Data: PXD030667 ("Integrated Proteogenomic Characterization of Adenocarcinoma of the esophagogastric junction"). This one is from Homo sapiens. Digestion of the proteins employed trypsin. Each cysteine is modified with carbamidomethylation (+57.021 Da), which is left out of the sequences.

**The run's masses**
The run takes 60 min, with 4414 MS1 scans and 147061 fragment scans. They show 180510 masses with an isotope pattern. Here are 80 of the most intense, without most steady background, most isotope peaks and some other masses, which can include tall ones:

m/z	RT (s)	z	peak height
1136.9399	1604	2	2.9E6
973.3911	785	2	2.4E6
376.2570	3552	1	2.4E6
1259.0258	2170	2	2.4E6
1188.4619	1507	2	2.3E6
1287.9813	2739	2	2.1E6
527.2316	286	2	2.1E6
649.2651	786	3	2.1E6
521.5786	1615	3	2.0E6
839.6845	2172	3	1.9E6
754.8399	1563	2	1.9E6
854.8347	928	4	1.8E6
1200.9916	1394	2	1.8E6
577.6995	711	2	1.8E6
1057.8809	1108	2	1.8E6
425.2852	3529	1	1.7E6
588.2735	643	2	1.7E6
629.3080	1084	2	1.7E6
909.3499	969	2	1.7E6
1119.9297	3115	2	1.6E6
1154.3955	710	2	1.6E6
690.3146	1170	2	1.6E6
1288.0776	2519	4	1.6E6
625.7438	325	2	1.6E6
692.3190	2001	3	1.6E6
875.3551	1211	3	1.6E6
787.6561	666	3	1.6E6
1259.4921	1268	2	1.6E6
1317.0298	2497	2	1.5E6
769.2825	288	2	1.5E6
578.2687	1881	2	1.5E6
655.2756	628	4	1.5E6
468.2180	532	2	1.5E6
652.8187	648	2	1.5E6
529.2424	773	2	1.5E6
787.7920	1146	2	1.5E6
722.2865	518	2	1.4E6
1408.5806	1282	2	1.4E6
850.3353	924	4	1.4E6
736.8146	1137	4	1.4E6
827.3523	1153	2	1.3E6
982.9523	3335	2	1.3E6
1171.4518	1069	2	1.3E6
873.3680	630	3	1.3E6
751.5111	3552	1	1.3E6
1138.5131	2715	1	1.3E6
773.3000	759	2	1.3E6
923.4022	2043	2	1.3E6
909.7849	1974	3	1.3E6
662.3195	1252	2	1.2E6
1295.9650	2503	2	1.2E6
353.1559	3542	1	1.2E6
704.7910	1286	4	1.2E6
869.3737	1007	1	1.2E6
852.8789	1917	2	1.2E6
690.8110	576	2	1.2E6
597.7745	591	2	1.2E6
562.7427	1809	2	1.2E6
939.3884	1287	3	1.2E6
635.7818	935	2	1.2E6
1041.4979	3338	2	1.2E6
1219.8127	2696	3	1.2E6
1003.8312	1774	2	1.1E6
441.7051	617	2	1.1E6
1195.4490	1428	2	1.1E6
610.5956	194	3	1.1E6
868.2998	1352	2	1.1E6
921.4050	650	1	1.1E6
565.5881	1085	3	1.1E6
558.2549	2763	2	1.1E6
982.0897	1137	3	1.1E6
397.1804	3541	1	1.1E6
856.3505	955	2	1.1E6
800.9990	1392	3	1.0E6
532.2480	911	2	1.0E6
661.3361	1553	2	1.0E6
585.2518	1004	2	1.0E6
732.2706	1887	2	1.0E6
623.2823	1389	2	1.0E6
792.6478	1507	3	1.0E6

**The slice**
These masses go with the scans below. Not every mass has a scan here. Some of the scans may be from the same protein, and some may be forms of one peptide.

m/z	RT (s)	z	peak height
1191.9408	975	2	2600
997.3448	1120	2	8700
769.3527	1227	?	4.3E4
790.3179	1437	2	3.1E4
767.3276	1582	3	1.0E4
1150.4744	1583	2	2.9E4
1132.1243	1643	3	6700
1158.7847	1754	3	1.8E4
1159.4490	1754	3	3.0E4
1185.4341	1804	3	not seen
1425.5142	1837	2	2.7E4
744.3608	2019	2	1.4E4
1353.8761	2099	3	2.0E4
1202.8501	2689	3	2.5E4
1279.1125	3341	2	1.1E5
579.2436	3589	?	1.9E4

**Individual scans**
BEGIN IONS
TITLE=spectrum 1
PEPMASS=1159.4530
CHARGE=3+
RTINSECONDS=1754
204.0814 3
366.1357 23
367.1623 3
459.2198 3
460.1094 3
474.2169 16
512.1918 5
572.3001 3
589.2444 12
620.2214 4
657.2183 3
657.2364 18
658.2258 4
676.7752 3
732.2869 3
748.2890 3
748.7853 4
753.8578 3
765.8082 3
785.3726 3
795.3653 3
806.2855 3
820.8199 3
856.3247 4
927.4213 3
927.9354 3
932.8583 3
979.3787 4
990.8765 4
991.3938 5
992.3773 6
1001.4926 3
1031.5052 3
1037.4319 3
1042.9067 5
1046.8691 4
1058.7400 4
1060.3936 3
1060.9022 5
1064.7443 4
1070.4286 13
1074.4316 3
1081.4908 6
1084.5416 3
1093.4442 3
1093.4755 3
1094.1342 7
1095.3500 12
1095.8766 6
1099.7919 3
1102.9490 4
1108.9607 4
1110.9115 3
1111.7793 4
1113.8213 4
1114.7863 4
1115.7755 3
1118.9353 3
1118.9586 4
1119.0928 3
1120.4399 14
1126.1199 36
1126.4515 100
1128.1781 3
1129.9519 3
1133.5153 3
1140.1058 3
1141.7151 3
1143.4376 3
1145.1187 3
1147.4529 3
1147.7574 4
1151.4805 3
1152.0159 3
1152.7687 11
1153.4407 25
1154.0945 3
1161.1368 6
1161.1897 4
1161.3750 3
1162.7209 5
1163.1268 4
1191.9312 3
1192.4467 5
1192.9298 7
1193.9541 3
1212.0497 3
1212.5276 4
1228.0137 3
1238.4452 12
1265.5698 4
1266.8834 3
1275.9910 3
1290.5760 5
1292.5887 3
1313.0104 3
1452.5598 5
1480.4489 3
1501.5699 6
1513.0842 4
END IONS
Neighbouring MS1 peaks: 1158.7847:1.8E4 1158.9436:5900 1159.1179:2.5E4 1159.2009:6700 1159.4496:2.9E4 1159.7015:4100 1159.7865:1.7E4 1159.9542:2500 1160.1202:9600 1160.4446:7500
Fragment ions: y4 474.2169, y5 +D 589.2444, y9 991.3938, y11 +CS 1238.4452, y14++ +TGV 748.2890, y16++ +TD 856.3247, y22++ 1191.9312, b9 979.3787, b17++ 932.8583, b21++ 1118.9586, y10-H2O 1060.3936, b10-H2O 1074.4316, b20-NH3++ 1060.9022, b25-NH3++ 1313.0104, p-H3PO4+++ 1126.1199, p-H2O+++ 1152.7687, y14++ 13C 748.7853, p-H3PO4+++ 13C 1126.4515
Putative IDs:
  VS[Phospho]PSPSQESLSSSKS[Phospho]DTDTGVCSGTDEDPDDK with an M+2 precursor: 10%
  VS[Phospho]PSPSQESLS[Phospho]SSKSDTDTGVCSGTDEDPDDK with an M+2 precursor: 5%
  VS[Phospho]PSPSQESLSSS[Phospho]KSDTDTGVCSGTDEDPDDK with an M+2 precursor: 5%
  VSPS[Phospho]PSQESLSSSKS[Phospho]DTDTGVCSGTDEDPDDK with an M+2 precursor: 5%

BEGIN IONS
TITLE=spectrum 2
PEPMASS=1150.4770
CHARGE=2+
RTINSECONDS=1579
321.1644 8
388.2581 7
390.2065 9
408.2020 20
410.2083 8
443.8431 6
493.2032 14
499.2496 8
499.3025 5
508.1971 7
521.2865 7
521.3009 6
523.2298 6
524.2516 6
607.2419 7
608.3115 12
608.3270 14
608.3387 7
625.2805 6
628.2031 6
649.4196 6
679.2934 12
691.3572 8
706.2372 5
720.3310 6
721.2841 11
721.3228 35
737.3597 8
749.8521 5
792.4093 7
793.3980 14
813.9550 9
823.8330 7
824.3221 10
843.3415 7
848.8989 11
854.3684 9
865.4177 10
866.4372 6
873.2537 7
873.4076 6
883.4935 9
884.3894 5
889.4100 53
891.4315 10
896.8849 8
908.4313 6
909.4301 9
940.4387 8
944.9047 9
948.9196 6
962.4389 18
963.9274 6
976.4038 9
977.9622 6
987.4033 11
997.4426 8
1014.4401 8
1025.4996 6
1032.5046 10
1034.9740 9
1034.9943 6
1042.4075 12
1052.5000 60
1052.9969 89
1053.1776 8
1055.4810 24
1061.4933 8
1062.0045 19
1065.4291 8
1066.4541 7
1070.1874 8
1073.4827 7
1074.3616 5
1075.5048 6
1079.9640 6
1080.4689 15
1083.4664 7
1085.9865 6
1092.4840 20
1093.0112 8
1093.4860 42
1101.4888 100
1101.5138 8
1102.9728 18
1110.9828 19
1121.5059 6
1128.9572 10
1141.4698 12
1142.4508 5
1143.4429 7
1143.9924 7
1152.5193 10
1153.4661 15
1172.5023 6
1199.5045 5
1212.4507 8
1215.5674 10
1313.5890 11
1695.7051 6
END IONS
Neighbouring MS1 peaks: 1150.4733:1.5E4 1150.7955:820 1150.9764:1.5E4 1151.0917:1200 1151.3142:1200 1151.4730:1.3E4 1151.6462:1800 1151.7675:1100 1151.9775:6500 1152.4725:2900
Fragment ions: y4 408.2020, y5 +L 521.2865, y6 +S 608.3270, y7 +E 737.3597, y8 +Q 865.4177, y16++ 896.8849, b4 508.1971, b6 +GR 721.3228, b8 +VS[Phospho] 987.4033, y7-NH3 720.3310, y11-NH3 1199.5045, y12-H3PO4 1215.5674, b8-H3PO4 889.4100, b9-H2O 1066.4541, b10-H3PO4 1073.4827, b10-H2O 1153.4661, p-H3PO4++ 1101.4888, p-H2O++ 1141.4698, int(PSPS[Phospho]QE) 706.2372
Putative IDs:
  YNTEGRVS[Phospho]PSPS[Phospho]QESLSSSK: 45%
  YNTEGRVS[Phospho]PS[Phospho]PSQESLSSSK: 40%

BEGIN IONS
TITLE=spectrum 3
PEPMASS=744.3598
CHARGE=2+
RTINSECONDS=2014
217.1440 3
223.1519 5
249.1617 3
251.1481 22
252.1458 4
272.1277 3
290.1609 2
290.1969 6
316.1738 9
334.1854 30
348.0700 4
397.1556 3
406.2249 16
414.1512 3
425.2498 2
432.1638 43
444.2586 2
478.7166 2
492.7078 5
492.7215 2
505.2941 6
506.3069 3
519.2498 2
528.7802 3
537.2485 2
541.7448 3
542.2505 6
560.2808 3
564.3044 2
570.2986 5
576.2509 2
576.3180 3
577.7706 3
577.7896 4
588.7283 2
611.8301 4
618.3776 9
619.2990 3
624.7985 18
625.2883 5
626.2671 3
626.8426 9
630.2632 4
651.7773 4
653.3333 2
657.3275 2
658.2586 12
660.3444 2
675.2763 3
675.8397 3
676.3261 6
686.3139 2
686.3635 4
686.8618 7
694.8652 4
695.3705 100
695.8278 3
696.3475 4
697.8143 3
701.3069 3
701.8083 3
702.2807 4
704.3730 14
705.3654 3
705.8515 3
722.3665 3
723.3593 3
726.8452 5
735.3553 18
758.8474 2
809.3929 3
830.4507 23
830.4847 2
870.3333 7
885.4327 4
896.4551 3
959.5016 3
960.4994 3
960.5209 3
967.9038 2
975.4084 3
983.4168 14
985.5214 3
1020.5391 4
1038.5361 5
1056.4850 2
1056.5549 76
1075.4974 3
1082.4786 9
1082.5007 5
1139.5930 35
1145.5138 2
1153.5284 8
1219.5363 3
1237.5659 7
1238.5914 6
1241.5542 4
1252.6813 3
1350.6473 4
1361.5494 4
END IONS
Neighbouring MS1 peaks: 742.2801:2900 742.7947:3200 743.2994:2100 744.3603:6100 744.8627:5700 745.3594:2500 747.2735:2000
Fragment ions: y4 406.2249, y5 +V 505.2941, y6 +I 618.3776, y8 +PD 830.4507, y9 +E 959.5016, y10 +P 1056.5549, y10++ 528.7802, y11 +T[Phospho] 1237.5659, y11++ 619.2990, y12 +L 1350.6473, y12++ 675.8397, b2 +HL 251.1481, b3 +T[Phospho] 432.1638, b5 +PE 658.2586, b7 +PD 870.3333, b8 +I 983.4168, b9 +V 1082.5007, b9++ 541.7448, b10 +A 1153.5284, y10-H2O 1038.5361, y11-H3PO4 1139.5930, y11-H2O 1219.5363, y11-H3PO4++ 570.2986, y12-H3PO4 1252.6813, y12-H3PO4++ 626.8426, b3-H3PO4 334.1854, b3-H2O 414.1512, b5-H3PO4 560.2808, b6-H3PO4 657.3275, b8-H3PO4 885.4327, a2 223.1519, a5 630.2632, p-H3PO4++ 695.3705, p-H2O++ 735.3553, y9 13C 960.4994
Putative IDs:
  HLT[Phospho]PEPDIVASTK: 99%

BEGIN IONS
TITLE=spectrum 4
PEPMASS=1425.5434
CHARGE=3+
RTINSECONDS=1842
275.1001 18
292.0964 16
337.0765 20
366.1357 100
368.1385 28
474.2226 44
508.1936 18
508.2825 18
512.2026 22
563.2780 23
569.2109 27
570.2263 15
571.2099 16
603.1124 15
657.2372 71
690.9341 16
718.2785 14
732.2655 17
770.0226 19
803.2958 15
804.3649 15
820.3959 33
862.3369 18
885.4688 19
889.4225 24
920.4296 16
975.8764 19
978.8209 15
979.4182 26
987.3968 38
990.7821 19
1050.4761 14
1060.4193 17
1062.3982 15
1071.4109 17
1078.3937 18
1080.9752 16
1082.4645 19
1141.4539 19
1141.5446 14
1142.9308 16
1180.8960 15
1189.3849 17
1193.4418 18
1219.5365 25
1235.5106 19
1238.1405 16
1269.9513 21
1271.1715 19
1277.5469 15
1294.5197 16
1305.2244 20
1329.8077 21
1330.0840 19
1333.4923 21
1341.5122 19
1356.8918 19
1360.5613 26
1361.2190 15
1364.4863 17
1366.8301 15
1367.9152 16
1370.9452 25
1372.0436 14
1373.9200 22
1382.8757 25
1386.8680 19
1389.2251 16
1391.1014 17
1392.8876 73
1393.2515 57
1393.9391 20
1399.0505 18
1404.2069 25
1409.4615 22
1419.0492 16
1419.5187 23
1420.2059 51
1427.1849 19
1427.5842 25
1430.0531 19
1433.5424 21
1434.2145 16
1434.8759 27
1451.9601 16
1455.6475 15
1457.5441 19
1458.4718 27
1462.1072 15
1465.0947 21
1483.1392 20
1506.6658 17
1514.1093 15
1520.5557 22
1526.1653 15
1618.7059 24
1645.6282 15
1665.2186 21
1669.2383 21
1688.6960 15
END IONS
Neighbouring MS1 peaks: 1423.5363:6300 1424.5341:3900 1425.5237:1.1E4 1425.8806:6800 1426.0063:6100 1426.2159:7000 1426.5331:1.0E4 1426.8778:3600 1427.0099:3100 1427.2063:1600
Fragment ions: y4 474.2226, y6 +ED 718.2785, b7 820.3959, b8 +S[Phospho] 987.3968, b20++ 1141.4539, y10-H3PO4 1060.4193, y22-H3PO4++ 1142.9308, b8-H3PO4 889.4225, b24-H2O++ 1341.5122, p-H3PO4+++ 1392.8876, p-H2O+++ 1419.5187
Putative IDs:
  YNTEGRVS[Phospho]PS[Phospho]PSQESLSSSKSDTDTGVCS[Phospho]GTDEDPDDK: 20%
  YNTEGRVS[Phospho]PS[Phospho]PSQESLSSSKSDTDTGVCSGT[Phospho]DEDPDDK: 5%

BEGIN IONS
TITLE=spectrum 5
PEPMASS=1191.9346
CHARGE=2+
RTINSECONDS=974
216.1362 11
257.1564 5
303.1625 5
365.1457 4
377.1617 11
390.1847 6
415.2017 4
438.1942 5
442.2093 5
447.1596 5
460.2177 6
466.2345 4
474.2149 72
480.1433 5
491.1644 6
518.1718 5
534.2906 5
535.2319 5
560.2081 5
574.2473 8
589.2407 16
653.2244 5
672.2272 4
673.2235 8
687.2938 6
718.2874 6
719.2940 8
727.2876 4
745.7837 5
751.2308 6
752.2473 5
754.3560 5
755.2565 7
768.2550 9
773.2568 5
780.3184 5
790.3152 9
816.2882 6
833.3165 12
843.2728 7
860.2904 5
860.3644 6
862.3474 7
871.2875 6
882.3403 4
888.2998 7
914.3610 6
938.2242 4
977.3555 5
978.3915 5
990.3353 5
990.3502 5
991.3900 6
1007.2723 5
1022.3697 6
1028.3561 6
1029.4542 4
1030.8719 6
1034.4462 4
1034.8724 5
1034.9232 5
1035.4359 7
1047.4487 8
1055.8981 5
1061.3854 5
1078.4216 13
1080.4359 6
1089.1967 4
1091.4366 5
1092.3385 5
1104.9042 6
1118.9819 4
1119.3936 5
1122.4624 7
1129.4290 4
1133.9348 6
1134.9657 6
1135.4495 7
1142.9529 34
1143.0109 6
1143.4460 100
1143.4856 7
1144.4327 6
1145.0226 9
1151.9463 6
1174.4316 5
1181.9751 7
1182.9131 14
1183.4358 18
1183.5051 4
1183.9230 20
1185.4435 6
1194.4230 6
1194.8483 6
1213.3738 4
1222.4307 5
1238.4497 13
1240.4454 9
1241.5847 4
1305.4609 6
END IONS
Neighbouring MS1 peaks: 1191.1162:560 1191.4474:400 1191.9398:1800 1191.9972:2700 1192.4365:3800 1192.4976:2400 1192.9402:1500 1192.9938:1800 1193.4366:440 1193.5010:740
Fragment ions: y3 +DDK 377.1617, y4 +P 474.2149, y5 +D 589.2407, y6 +E 718.2874, y7 +D 833.3165, y9 +GT 991.3900, y10 +S 1078.4216, y11 +C 1238.4497, y20++ 1104.9042, b6 672.2272, b7 +T 773.2568, b8 +D 888.2998, b12 1305.4609, b12++ 653.2244, b20++ 1061.3854, y7-NH3 816.2882, b6-H3PO4 574.2473, b7-H2O 755.2565, b8-H3PO4 790.3152, b8-NH3 871.2875, b10-H2O 1028.3561, b11-H3PO4 1047.4487, p-H3PO4++ 1142.9529, p-H2O++ 1182.9131, p-NH3++ 1183.4358
Putative IDs:
  SSSKS[Phospho]DTDTGVCSGTDEDPDDK: 45%
  SSS[Phospho]KSDTDTGVCSGTDEDPDDK: 25%
  S[Phospho]SSKSDTDTGVCSGTDEDPDDK: 15%
  SS[Phospho]SKSDTDTGVCSGTDEDPDDK: 10%

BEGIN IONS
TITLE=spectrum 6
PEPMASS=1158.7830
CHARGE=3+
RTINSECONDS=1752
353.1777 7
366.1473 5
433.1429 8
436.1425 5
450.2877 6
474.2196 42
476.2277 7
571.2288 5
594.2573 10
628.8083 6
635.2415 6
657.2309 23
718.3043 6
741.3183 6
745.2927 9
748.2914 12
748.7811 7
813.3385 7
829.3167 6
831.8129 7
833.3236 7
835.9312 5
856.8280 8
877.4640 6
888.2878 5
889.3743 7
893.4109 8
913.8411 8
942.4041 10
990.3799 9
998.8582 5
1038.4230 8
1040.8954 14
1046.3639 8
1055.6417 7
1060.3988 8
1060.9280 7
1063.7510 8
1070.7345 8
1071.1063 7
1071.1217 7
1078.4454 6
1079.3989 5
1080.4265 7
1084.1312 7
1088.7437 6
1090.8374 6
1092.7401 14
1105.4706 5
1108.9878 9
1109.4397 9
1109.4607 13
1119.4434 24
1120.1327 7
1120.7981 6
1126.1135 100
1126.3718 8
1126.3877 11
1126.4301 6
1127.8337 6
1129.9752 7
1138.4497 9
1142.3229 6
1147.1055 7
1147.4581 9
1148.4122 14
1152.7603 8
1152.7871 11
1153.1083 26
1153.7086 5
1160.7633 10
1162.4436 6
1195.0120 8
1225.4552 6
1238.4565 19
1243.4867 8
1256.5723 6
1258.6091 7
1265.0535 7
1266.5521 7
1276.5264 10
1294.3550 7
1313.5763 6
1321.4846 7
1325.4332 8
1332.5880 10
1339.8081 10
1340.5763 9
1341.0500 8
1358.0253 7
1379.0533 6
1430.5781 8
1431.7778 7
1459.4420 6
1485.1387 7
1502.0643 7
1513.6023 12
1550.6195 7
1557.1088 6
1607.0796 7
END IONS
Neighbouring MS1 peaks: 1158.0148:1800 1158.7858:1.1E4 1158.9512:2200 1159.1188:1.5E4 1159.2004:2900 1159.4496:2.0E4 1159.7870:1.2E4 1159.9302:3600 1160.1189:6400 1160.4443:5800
Fragment ions: y4 474.2196, y7 +DED 833.3236, y11 1238.4565, y14++ +TGV 748.2914, y17++ +DTD 913.8411, y21++ 1148.4122, b6 635.2415, b14++ 741.3183, b18++ 990.3799, b19++ +T 1040.8954, b26++ 1379.0533, b30++ 1607.0796, y5-H2O 571.2288, y10-H2O 1060.3988, b4-H3PO4 353.1777, b4-H2O 433.1429, b7-H2O 745.2927, b11-NH3 1162.4436, p-H3PO4+++ 1126.1135, p-H2O+++ 1152.7871, p-NH3+++ 1153.1083
Putative IDs:
  VS[Phospho]PSPSQESLSSSKS[Phospho]DTDTGVCSGTDEDPDDK: 10%
  VS[Phospho]PSPSQESLSS[Phospho]SKSDTDTGVCSGTDEDPDDK: 10%
  VS[Phospho]PSPSQESLSSS[Phospho]KSDTDTGVCSGTDEDPDDK: 10%
  VSPS[Phospho]PSQESLSSSKS[Phospho]DTDTGVCSGTDEDPDDK: 10%

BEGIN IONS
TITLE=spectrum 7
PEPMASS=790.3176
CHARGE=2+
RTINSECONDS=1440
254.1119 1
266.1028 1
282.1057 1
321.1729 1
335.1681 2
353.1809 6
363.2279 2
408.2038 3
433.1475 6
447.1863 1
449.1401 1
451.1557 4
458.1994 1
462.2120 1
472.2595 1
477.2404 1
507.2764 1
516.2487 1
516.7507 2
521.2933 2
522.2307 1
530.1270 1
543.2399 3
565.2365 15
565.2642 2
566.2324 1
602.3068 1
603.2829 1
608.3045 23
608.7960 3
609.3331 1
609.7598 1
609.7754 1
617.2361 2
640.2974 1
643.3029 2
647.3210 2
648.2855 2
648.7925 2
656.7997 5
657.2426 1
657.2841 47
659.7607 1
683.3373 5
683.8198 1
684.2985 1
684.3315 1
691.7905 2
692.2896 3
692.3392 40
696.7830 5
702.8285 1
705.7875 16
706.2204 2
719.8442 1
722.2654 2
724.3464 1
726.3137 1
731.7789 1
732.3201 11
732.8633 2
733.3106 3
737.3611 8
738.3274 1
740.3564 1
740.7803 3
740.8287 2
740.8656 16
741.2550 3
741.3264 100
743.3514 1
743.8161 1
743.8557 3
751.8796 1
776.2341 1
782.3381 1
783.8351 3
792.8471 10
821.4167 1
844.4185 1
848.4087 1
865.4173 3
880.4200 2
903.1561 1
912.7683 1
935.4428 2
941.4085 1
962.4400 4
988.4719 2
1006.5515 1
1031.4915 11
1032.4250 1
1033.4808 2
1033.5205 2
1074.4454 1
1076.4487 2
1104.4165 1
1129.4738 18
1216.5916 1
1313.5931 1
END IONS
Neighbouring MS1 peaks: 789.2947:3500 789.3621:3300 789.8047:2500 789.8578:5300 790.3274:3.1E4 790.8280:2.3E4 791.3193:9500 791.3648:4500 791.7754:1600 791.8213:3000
Fragment ions: y3 +SSK 321.1729, y4 +S 408.2038, y5 +L 521.2933, y7 +ES 737.3611, y8 +Q 865.4173, y9 +S[Phospho] 1032.4250, y10 +P 1129.4738, y10++ 565.2365, y12++ +PS 657.2841, y13++ +S[Phospho] 740.7803, b4 451.1557, y8-NH3 848.4087, y10-H3PO4 1031.4915, y10-H3PO4++ 516.2487, y12-H3PO4++ 608.3045, y12-H2O++ 648.2855, y13-H3PO4++ 691.7905, y13-H2O++ 731.7789, b4-H3PO4 353.1809, b4-H2O 433.1475, b6-H3PO4 617.2361, b10-H3PO4 1074.4454, p-H3PO4++ 741.3264, int(S[Phospho]PSP) 449.1401, int(PS[Phospho]QESL) 722.2654, y12-H2O++ 13C 648.7925, y13-H3PO4++ 13C 692.2896
Putative IDs:
  VS[Phospho]PSPS[Phospho]QESLSSSK: 98%

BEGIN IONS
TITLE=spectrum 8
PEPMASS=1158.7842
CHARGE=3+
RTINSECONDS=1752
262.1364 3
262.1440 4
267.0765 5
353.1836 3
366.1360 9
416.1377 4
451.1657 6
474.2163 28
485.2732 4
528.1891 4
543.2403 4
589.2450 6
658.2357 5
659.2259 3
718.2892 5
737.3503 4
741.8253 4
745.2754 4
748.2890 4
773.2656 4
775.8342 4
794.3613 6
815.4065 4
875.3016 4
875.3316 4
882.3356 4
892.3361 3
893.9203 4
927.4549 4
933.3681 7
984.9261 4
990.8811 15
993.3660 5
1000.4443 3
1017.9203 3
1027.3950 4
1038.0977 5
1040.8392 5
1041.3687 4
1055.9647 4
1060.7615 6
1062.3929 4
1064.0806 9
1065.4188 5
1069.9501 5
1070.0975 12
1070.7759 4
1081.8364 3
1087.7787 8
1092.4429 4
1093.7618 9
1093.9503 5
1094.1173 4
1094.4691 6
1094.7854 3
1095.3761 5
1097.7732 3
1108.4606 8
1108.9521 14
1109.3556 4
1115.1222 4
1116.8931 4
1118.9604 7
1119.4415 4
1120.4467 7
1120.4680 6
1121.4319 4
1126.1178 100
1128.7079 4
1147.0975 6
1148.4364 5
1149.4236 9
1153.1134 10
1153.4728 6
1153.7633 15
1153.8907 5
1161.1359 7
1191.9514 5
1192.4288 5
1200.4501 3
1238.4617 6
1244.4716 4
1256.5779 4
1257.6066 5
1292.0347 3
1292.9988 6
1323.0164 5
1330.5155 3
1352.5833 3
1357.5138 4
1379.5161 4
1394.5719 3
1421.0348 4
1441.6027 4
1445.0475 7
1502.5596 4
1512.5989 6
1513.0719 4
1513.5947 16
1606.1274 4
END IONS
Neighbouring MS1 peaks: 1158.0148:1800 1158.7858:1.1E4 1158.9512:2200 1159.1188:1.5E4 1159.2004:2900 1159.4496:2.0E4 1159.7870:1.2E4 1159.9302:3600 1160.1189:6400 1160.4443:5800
Fragment ions: y2 +DK 262.1364, y4 +PD 474.2163, y5 +D 589.2450, y6 +E 718.2892, y11 1238.4617, y14++ +TGV 748.2890, y21++ 1148.4364, y22++ +S 1191.9514, y28++ 1512.5989, y30+++ +PS 1070.0975, b2 +VS[Phospho] 267.0765, b4 +PS 451.1657, b8 892.3361, b10 +SL 1092.4429, b16++ 882.3356, b21++ 1118.9604, b4-H3PO4 353.1836, b8-H3PO4 794.3613, b8-NH3 875.3316, b15-H3PO4++ 775.8342, b21-H3PO4++ 1069.9501, b27-H3PO4++ 1394.5719, p-H3PO4+++ 1126.1178, p-NH3+++ 1153.1134
Putative IDs:
  VS[Phospho]PSPSQESLSSSKS[Phospho]DTDTGVCSGTDEDPDDK: 15%
  VS[Phospho]PSPSQESLSSS[Phospho]KSDTDTGVCSGTDEDPDDK: 10%
  VS[Phospho]PSPSQESLSS[Phospho]SKSDTDTGVCSGTDEDPDDK: 10%
  VS[Phospho]PSPSQESLS[Phospho]SSKSDTDTGVCSGTDEDPDDK: 10%

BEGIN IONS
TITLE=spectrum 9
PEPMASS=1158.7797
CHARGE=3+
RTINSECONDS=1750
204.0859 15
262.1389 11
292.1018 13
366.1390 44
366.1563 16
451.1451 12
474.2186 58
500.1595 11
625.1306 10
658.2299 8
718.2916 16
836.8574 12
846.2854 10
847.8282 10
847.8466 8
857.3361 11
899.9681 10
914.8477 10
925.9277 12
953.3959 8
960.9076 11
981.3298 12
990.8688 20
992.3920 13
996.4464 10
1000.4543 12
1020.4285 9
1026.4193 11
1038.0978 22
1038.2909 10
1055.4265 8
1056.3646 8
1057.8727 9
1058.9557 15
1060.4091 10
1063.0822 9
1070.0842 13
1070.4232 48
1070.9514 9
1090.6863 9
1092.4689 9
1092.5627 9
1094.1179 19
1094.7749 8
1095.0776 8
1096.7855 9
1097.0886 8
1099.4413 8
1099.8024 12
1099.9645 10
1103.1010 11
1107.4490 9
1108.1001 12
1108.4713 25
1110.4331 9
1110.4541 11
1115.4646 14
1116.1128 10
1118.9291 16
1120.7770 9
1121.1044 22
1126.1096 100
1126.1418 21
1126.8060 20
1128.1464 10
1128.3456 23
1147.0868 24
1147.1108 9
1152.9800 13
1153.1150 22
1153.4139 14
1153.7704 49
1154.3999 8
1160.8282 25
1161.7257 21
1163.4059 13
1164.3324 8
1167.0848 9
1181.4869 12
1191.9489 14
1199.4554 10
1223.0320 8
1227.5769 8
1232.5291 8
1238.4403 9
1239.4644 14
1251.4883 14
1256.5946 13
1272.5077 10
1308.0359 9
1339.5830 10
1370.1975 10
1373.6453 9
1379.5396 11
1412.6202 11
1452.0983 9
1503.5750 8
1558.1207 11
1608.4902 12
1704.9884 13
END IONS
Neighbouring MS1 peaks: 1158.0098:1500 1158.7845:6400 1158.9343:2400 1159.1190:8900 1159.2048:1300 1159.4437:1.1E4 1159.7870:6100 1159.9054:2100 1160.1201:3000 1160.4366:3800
Fragment ions: y2 +DK 262.1389, y4 +PD 474.2186, y6 +ED 718.2916, y11 1238.4403, y22++ 1191.9489, b10 1092.4689, b21++ 1118.9291, y10-H2O 1060.4091, y16-NH3++ 847.8282, y21-H3PO4++ 1099.4413, y23-H2O++ 1239.4644, y28-H2O++ 1503.5750, b20-H3PO4++ 1020.4285, b21-NH3++ 1110.4331, b25-H3PO4++ 1272.5077, b28-H3PO4++ 1452.0983, b30-H3PO4++ 1558.1207, p-H3PO4+++ 1126.1096, p-NH3+++ 1153.1150
Putative IDs:
  VSPS[Phospho]PSQESLSSS[Phospho]KSDTDTGVCSGTDEDPDDK: 5%
  VSPS[Phospho]PSQESLSSSKS[Phospho]DTDTGVCSGTDEDPDDK: 5%
  VSPS[Phospho]PSQESLSS[Phospho]SKSDTDTGVCSGTDEDPDDK: 5%
  VSPS[Phospho]PSQESLSSSKSDTDT[Phospho]GVCSGTDEDPDDK: 5%

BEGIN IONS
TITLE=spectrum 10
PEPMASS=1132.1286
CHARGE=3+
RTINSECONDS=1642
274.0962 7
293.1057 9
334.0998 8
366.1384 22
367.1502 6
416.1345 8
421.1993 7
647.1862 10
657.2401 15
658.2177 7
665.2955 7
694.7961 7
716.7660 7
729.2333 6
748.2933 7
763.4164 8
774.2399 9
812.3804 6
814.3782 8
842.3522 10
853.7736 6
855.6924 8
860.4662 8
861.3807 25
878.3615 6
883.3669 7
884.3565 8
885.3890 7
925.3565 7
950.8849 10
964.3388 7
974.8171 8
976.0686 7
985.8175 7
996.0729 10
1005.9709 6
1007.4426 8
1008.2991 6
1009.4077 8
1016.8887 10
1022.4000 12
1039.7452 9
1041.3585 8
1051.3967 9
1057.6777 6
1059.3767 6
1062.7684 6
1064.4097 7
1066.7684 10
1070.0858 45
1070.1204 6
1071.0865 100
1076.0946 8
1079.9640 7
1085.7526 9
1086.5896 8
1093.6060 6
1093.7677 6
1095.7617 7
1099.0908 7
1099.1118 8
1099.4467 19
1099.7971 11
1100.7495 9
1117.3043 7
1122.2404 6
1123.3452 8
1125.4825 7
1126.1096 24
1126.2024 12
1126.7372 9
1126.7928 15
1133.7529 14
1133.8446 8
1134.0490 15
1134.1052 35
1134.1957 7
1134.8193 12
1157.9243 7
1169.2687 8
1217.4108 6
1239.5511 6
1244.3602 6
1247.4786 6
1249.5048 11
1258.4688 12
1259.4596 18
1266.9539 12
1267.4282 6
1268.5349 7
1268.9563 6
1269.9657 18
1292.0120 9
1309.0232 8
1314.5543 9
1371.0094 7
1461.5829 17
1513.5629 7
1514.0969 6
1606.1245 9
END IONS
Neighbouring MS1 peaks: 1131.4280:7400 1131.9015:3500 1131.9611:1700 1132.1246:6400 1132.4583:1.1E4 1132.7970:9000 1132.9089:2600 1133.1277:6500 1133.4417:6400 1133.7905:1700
Fragment ions: y24++ 1292.0120, y30+++ 1070.0858, b8 812.3804, y13-NH3++ 729.2333, p-H3PO4+++ 1099.4467, p-H2O+++ 1126.1096
Putative IDs:
  VSPSPSQESLSSSKSDTDTGVCS[Phospho]GTDEDPDDK: 20%
  WT[Phospho]CTSSGSSPQYNICEQMIQIREDHMR: 10%
  VSPSPSQESLSSS[Phospho]KSDTDTGVCSGTDEDPDDK: 5%
  VSPSPSQESLSS[Phospho]SKSDTDTGVCSGTDEDPDDK: 5%

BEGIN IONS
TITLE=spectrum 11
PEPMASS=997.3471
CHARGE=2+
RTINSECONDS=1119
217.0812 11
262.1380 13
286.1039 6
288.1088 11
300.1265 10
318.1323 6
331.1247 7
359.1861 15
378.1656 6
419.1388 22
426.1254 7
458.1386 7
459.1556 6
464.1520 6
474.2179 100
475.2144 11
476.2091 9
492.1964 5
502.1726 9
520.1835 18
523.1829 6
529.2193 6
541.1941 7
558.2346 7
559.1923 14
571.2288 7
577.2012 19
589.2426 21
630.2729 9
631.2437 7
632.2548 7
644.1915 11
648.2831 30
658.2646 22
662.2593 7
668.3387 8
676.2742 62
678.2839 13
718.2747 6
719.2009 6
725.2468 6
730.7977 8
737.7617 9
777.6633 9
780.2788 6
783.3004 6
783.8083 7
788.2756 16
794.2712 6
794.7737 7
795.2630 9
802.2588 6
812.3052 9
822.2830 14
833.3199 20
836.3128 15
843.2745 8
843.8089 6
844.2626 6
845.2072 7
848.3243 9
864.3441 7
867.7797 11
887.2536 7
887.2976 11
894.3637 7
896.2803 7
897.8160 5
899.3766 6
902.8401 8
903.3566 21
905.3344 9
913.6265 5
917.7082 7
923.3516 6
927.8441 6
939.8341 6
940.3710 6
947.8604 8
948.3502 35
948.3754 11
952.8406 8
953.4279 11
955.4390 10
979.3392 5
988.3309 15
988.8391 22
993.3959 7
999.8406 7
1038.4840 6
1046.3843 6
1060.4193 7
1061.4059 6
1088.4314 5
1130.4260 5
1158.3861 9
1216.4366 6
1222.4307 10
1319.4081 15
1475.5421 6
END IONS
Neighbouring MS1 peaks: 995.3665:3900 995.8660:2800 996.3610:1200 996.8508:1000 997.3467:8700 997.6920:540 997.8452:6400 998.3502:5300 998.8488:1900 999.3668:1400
Fragment ions: y2 +DK 262.1380, y4 +PD 474.2179, y5 +D 589.2426, y6 +E 718.2747, y7 +D 833.3199, y10 +S[Phospho]GT 1158.3861, y13++ +GVC 737.7617, y14++ +T 788.2756, b4 419.1388, b5 +T 520.1835, b6 +G 577.2012, b7 +V 676.2742, b8 +C 836.3128, y5-H2O 571.2288, y10-H3PO4 1060.4193, y16-H2O++ 887.2976, b3-H2O 286.1039, b5-H2O 502.1726, b6-H2O 559.1923, b7-H2O 658.2646, b9-H3PO4 905.3344, a7 648.2831, p-H3PO4++ 948.3502, p-H2O++ 988.3309, p-NH3++ 988.8391, int(DT) 217.0812
Putative IDs:
  SDTDTGVCS[Phospho]GTDEDPDDK: 85%
  SDTDTGVCSGT[Phospho]DEDPDDK: 15%

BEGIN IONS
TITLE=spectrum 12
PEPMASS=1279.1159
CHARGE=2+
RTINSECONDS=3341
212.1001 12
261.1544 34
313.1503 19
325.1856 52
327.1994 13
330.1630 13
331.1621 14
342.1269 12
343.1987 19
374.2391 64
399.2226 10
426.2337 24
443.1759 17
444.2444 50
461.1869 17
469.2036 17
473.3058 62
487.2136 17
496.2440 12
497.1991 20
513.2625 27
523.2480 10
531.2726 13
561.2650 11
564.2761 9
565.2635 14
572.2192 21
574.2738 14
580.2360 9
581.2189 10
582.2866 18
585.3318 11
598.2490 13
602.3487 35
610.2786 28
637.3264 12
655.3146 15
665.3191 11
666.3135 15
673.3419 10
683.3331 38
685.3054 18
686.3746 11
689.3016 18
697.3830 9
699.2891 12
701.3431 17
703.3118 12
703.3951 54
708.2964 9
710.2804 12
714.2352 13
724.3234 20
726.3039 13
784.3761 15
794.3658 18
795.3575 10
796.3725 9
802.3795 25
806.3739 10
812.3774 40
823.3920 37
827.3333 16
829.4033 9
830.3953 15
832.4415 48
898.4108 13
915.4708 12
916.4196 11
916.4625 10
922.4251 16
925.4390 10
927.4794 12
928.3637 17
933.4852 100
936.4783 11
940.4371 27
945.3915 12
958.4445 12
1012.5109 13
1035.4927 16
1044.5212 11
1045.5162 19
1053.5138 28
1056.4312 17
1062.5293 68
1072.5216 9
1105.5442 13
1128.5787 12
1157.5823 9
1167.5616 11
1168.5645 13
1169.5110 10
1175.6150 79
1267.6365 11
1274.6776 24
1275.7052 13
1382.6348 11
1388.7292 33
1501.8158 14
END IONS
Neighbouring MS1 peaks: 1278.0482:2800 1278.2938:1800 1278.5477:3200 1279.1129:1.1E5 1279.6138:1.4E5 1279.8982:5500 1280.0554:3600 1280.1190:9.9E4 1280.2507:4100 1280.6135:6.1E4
Fragment ions: y2 +NK 261.1544, y3 +L 374.2391, y4 +V 473.3058, y5 +E 602.3487, y6 +T 703.3951, y7 +E 832.4415, y8 +T 933.4852, y9 +E 1062.5293, y10 +L 1175.6150, y11 +V 1274.6776, y12 +N 1388.7292, y13 +L 1501.8158, b3 +LTQ 343.1987, b4 +T 444.2444, b5 +S 531.2726, b8 +S[Phospho]TE 928.3637, b9 +Q 1056.4312, b10 +L 1169.5110, b12 +NV 1382.6348, y5-NH3 585.3318, y6-NH3 686.3746, y8-H2O 915.4708, y8-NH3 916.4625, y9-H2O 1044.5212, y9-NH3 1045.5162, y10-H2O 1157.5823, b3-H2O 325.1856, b4-H2O 426.2337, b5-H2O 513.2625, b7-H3PO4 701.3431, b8-H3PO4 830.3953, b9-H3PO4 958.4445, int(TQT-H2O) 313.1503, int(LNV) 327.1994, int(TEV) 330.1630, int(TQT) 331.1621, int(ETET) 461.1869
Putative IDs:
  LTQTSS[Phospho]TEQLNVLETETEVLNK: 45%
  LTQTSST[Phospho]EQLNVLETETEVLNK: 45%
  LTQTS[Phospho]STEQLNVLETETEVLNK: 5%

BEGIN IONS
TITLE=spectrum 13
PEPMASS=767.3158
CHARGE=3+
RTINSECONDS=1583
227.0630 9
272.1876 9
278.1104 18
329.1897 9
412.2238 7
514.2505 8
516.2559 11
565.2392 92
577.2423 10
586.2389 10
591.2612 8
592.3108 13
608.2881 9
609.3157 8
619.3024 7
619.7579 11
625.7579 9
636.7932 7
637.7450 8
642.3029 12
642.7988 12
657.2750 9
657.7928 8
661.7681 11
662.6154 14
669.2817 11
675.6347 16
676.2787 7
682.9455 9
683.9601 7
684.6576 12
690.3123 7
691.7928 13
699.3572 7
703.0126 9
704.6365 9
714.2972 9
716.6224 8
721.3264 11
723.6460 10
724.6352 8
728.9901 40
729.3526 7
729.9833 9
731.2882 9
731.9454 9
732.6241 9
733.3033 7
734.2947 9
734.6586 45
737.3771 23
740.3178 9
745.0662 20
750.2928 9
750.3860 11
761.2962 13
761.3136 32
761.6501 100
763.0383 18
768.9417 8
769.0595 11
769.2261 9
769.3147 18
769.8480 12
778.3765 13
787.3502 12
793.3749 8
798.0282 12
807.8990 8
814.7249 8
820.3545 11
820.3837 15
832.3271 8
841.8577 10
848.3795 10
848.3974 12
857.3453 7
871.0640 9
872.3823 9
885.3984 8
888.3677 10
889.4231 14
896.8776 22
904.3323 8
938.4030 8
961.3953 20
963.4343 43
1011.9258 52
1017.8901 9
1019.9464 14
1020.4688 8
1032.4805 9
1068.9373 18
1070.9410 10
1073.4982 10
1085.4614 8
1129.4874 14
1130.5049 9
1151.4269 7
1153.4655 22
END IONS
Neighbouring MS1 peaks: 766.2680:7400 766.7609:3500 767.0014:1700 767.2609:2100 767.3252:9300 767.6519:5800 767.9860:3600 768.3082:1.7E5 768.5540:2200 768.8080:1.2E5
Against scan 7, the neutral mass is about 720.30 Da heavier. The peaks in common include scan 7's y7, y10, y10++ and y12++.
Fragment ions: y7 737.3771, y10 +PS[Phospho]Q 1129.4874, y10++ 565.2392, y12++ +PS 657.2750, y16++ 896.8776, y17++ +E 961.3953, y18++ +T 1011.9258, y19++ +N 1068.9373, b2 +YN 278.1104, b6 721.3264, b7 +V 820.3837, b10++ +S[Phospho]PS 586.2389, y8-NH3 848.3974, y10-H3PO4++ 516.2559, y12-H3PO4++ 608.2881, y13-H3PO4++ 691.7928, y16-NH3++ 888.3677, y19-H3PO4++ 1019.9464, b8-H3PO4 889.4231, b10-H3PO4 1073.4982, b10-H2O 1153.4655, b10-H2O++ 577.2423, b11-H2O++ 625.7579, b12-H3PO4++ 669.2817, b13-H3PO4++ 733.3033, p-H3PO4+++ 734.6586, p-H2O+++ 761.3136, p-NH3+++ 761.6501
Putative IDs:
  YNTEGRVS[Phospho]PSPS[Phospho]QESLSSSK: 90%
  YNTEGRVS[Phospho]PSPSQES[Phospho]LSSSK: 5%

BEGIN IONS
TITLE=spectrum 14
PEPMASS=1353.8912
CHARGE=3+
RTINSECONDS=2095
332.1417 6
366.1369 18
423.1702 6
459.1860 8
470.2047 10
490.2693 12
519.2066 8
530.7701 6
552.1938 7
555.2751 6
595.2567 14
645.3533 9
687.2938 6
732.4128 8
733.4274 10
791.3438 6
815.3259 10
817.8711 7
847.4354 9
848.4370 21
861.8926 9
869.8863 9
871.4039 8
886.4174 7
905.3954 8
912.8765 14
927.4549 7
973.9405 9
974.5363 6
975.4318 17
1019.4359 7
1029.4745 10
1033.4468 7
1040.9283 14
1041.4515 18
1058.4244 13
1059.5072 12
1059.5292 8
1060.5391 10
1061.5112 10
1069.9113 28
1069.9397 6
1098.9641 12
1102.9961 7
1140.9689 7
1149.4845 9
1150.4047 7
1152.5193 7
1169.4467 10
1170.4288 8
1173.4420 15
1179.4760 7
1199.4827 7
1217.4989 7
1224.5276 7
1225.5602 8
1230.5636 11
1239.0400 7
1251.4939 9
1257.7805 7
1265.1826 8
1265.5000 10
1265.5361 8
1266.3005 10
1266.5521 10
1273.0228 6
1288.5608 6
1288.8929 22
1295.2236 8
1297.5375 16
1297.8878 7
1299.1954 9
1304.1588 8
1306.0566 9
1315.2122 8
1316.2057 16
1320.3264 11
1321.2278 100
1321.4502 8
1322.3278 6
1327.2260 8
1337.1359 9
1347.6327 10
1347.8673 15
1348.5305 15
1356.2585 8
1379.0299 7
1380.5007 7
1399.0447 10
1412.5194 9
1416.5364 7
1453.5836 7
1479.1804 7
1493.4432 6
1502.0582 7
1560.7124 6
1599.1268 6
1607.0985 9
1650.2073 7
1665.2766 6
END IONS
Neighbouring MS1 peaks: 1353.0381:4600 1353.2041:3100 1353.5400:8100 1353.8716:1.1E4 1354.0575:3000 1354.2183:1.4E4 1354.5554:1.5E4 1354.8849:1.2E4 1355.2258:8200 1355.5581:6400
Fragment ions: no ion series assigned
Putative IDs: unknown

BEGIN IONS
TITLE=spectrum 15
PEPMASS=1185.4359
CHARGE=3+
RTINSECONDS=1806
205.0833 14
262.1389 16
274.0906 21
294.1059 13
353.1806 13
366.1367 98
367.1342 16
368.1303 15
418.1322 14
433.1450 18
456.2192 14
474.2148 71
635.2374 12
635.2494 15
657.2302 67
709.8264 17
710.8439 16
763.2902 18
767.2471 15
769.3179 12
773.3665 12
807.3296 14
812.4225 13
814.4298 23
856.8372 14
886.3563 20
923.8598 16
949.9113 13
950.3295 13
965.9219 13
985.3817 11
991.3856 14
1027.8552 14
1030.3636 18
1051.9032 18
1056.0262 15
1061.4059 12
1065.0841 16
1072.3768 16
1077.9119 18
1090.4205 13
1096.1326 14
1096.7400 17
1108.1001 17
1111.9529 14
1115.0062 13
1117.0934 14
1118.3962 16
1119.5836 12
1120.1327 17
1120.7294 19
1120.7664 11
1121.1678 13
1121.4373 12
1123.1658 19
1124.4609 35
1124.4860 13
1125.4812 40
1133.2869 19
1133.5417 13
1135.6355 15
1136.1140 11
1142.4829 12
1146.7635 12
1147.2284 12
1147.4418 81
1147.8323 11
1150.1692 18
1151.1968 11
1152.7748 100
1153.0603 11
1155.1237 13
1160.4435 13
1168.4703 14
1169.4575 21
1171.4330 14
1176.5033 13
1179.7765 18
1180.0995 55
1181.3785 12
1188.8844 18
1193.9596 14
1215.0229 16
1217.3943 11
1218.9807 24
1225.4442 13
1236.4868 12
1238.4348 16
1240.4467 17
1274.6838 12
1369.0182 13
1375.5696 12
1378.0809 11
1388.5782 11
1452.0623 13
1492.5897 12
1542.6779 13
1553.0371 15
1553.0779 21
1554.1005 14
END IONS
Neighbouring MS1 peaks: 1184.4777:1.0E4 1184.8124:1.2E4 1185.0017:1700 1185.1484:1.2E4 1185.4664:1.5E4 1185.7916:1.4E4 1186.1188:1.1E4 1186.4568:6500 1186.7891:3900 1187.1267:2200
Fragment ions: y2 +DK 262.1389, y4 +PD 474.2148, y9 991.3856, y11 +CS 1238.4348, y19++ 1061.4059, y30+++ 1096.7400, b6 635.2494, b7 +Q 763.2902, b18++ 1030.3636, b4-H3PO4 353.1806, b4-H2O 433.1450, b17-H3PO4++ 923.8598, b19-NH3++ 1072.3768, p-H3PO4+++ 1152.7748, p-NH3+++ 1179.7765
Putative IDs:
  VS[Phospho]PSPSQES[Phospho]LSSSKS[Phospho]DTDTGVCSGTDEDPDDK: 10%
  VS[Phospho]PSPSQES[Phospho]LS[Phospho]SSKSDTDTGVCSGTDEDPDDK: 5%
  VSPS[Phospho]PSQES[Phospho]LSSSKS[Phospho]DTDTGVCSGTDEDPDDK: 5%
  VS[Phospho]PS[Phospho]PSQES[Phospho]LSSSKSDTDTGVCSGTDEDPDDK: 5%

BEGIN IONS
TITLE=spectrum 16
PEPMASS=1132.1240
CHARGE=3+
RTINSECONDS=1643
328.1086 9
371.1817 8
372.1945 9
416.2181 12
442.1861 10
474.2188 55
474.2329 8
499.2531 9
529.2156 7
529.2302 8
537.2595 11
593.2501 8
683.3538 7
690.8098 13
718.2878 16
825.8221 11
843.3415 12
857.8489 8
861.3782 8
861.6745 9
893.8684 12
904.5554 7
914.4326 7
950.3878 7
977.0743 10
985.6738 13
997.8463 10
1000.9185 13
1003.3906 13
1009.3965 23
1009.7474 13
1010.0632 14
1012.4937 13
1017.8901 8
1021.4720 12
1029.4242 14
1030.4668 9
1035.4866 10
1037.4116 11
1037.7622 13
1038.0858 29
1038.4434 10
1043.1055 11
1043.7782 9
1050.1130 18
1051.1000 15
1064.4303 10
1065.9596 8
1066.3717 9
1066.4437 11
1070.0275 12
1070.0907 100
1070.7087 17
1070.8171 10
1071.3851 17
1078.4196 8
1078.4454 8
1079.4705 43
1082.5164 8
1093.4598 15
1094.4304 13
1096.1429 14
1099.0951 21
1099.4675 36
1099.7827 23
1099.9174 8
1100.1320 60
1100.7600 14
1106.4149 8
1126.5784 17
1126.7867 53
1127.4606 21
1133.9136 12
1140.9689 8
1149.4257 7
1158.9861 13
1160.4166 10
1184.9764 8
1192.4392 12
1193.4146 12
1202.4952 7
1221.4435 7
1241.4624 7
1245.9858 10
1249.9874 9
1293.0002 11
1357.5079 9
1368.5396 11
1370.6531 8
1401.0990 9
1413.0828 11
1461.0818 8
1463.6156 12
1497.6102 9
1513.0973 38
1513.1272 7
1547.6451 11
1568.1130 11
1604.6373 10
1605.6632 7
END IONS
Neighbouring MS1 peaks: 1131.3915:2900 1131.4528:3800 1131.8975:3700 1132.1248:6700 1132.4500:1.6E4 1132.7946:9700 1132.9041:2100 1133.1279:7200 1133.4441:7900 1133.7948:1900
Fragment ions: y4 474.2188, y6 +ED 718.2878, y10 1078.4196, y30++ 1604.6373, y30+++ 1070.0907, y31+++ +S 1099.0951, b10 1012.4937, b18++ 950.3878, b19++ +T 1000.9185, b20++ +G 1029.4242, b22++ +VC 1158.9861, b23++ +S 1202.4952, b28++ 1461.0818, b6-H2O 537.2595, p-H3PO4+++ 1099.4675
Putative IDs:
  VSPSPSQESLSSS[Phospho]KSDTDTGVCSGTDEDPDDK: 15%
  VSPSPSQESLSSSKS[Phospho]DTDTGVCSGTDEDPDDK: 15%
  VSPSPSQESLSS[Phospho]SKSDTDTGVCSGTDEDPDDK: 15%
  VSPSPSQESLS[Phospho]SSKSDTDTGVCSGTDEDPDDK: 10%

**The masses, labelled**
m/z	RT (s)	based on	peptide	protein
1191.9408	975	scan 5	SSSKS[Phospho]DTDTGVCSGTDEDPDDK (site uncertain)	WDR44
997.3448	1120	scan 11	SDTDTGVCS[Phospho]GTDEDPDDK (site uncertain)	WDR44
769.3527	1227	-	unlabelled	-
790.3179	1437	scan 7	VS[Phospho]PSPS[Phospho]QESLSSSK	WDR44
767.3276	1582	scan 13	YNTEGRVS[Phospho]PSPS[Phospho]QESLSSSK (site uncertain)	WDR44
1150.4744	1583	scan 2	YNTEGRVS[Phospho]PSPS[Phospho]QESLSSSK (site uncertain)	WDR44
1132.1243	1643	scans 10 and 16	VSPSPSQESLSSSKSDTDTGVCS[Phospho]GTDEDPDDK (only a guess)	WDR44, if the peptide is right
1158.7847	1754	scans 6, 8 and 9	VS[Phospho]PSPSQESLSSSKS[Phospho]DTDTGVCSGTDEDPDDK (only a guess)	WDR44, if the peptide is right
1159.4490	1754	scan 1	VS[Phospho]PSPSQESLSSSKS[Phospho]DTDTGVCSGTDEDPDDK with an M+2 precursor (only a guess)	WDR44, if the peptide is right
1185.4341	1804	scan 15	VS[Phospho]PSPSQES[Phospho]LSSSKS[Phospho]DTDTGVCSGTDEDPDDK (only a guess)	WDR44, if the peptide is right
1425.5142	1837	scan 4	YNTEGRVS[Phospho]PS[Phospho]PSQESLSSSKSDTDTGVCS[Phospho]GTDEDPDDK (only a guess)	WDR44, if the peptide is right
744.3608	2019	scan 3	HLT[Phospho]PEPDIVASTK	WDR44
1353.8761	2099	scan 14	unlabelled	-
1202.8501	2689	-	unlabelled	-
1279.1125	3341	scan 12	LTQTSS[Phospho]TEQLNVLETETEVLNK (site uncertain)	WDR44
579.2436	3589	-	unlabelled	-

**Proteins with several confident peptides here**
- Scans 2, 3, 5, 7, 11, 12 and 13: 6 peptides of WD repeat-containing protein 44 (WDR44, Q5JSH3). These scans cover residues 157-178, 217-229 and 554-591 of its 913 residues. Scans 1, 4, 6, 8, 9, 10, 15 and 16 may belong here too.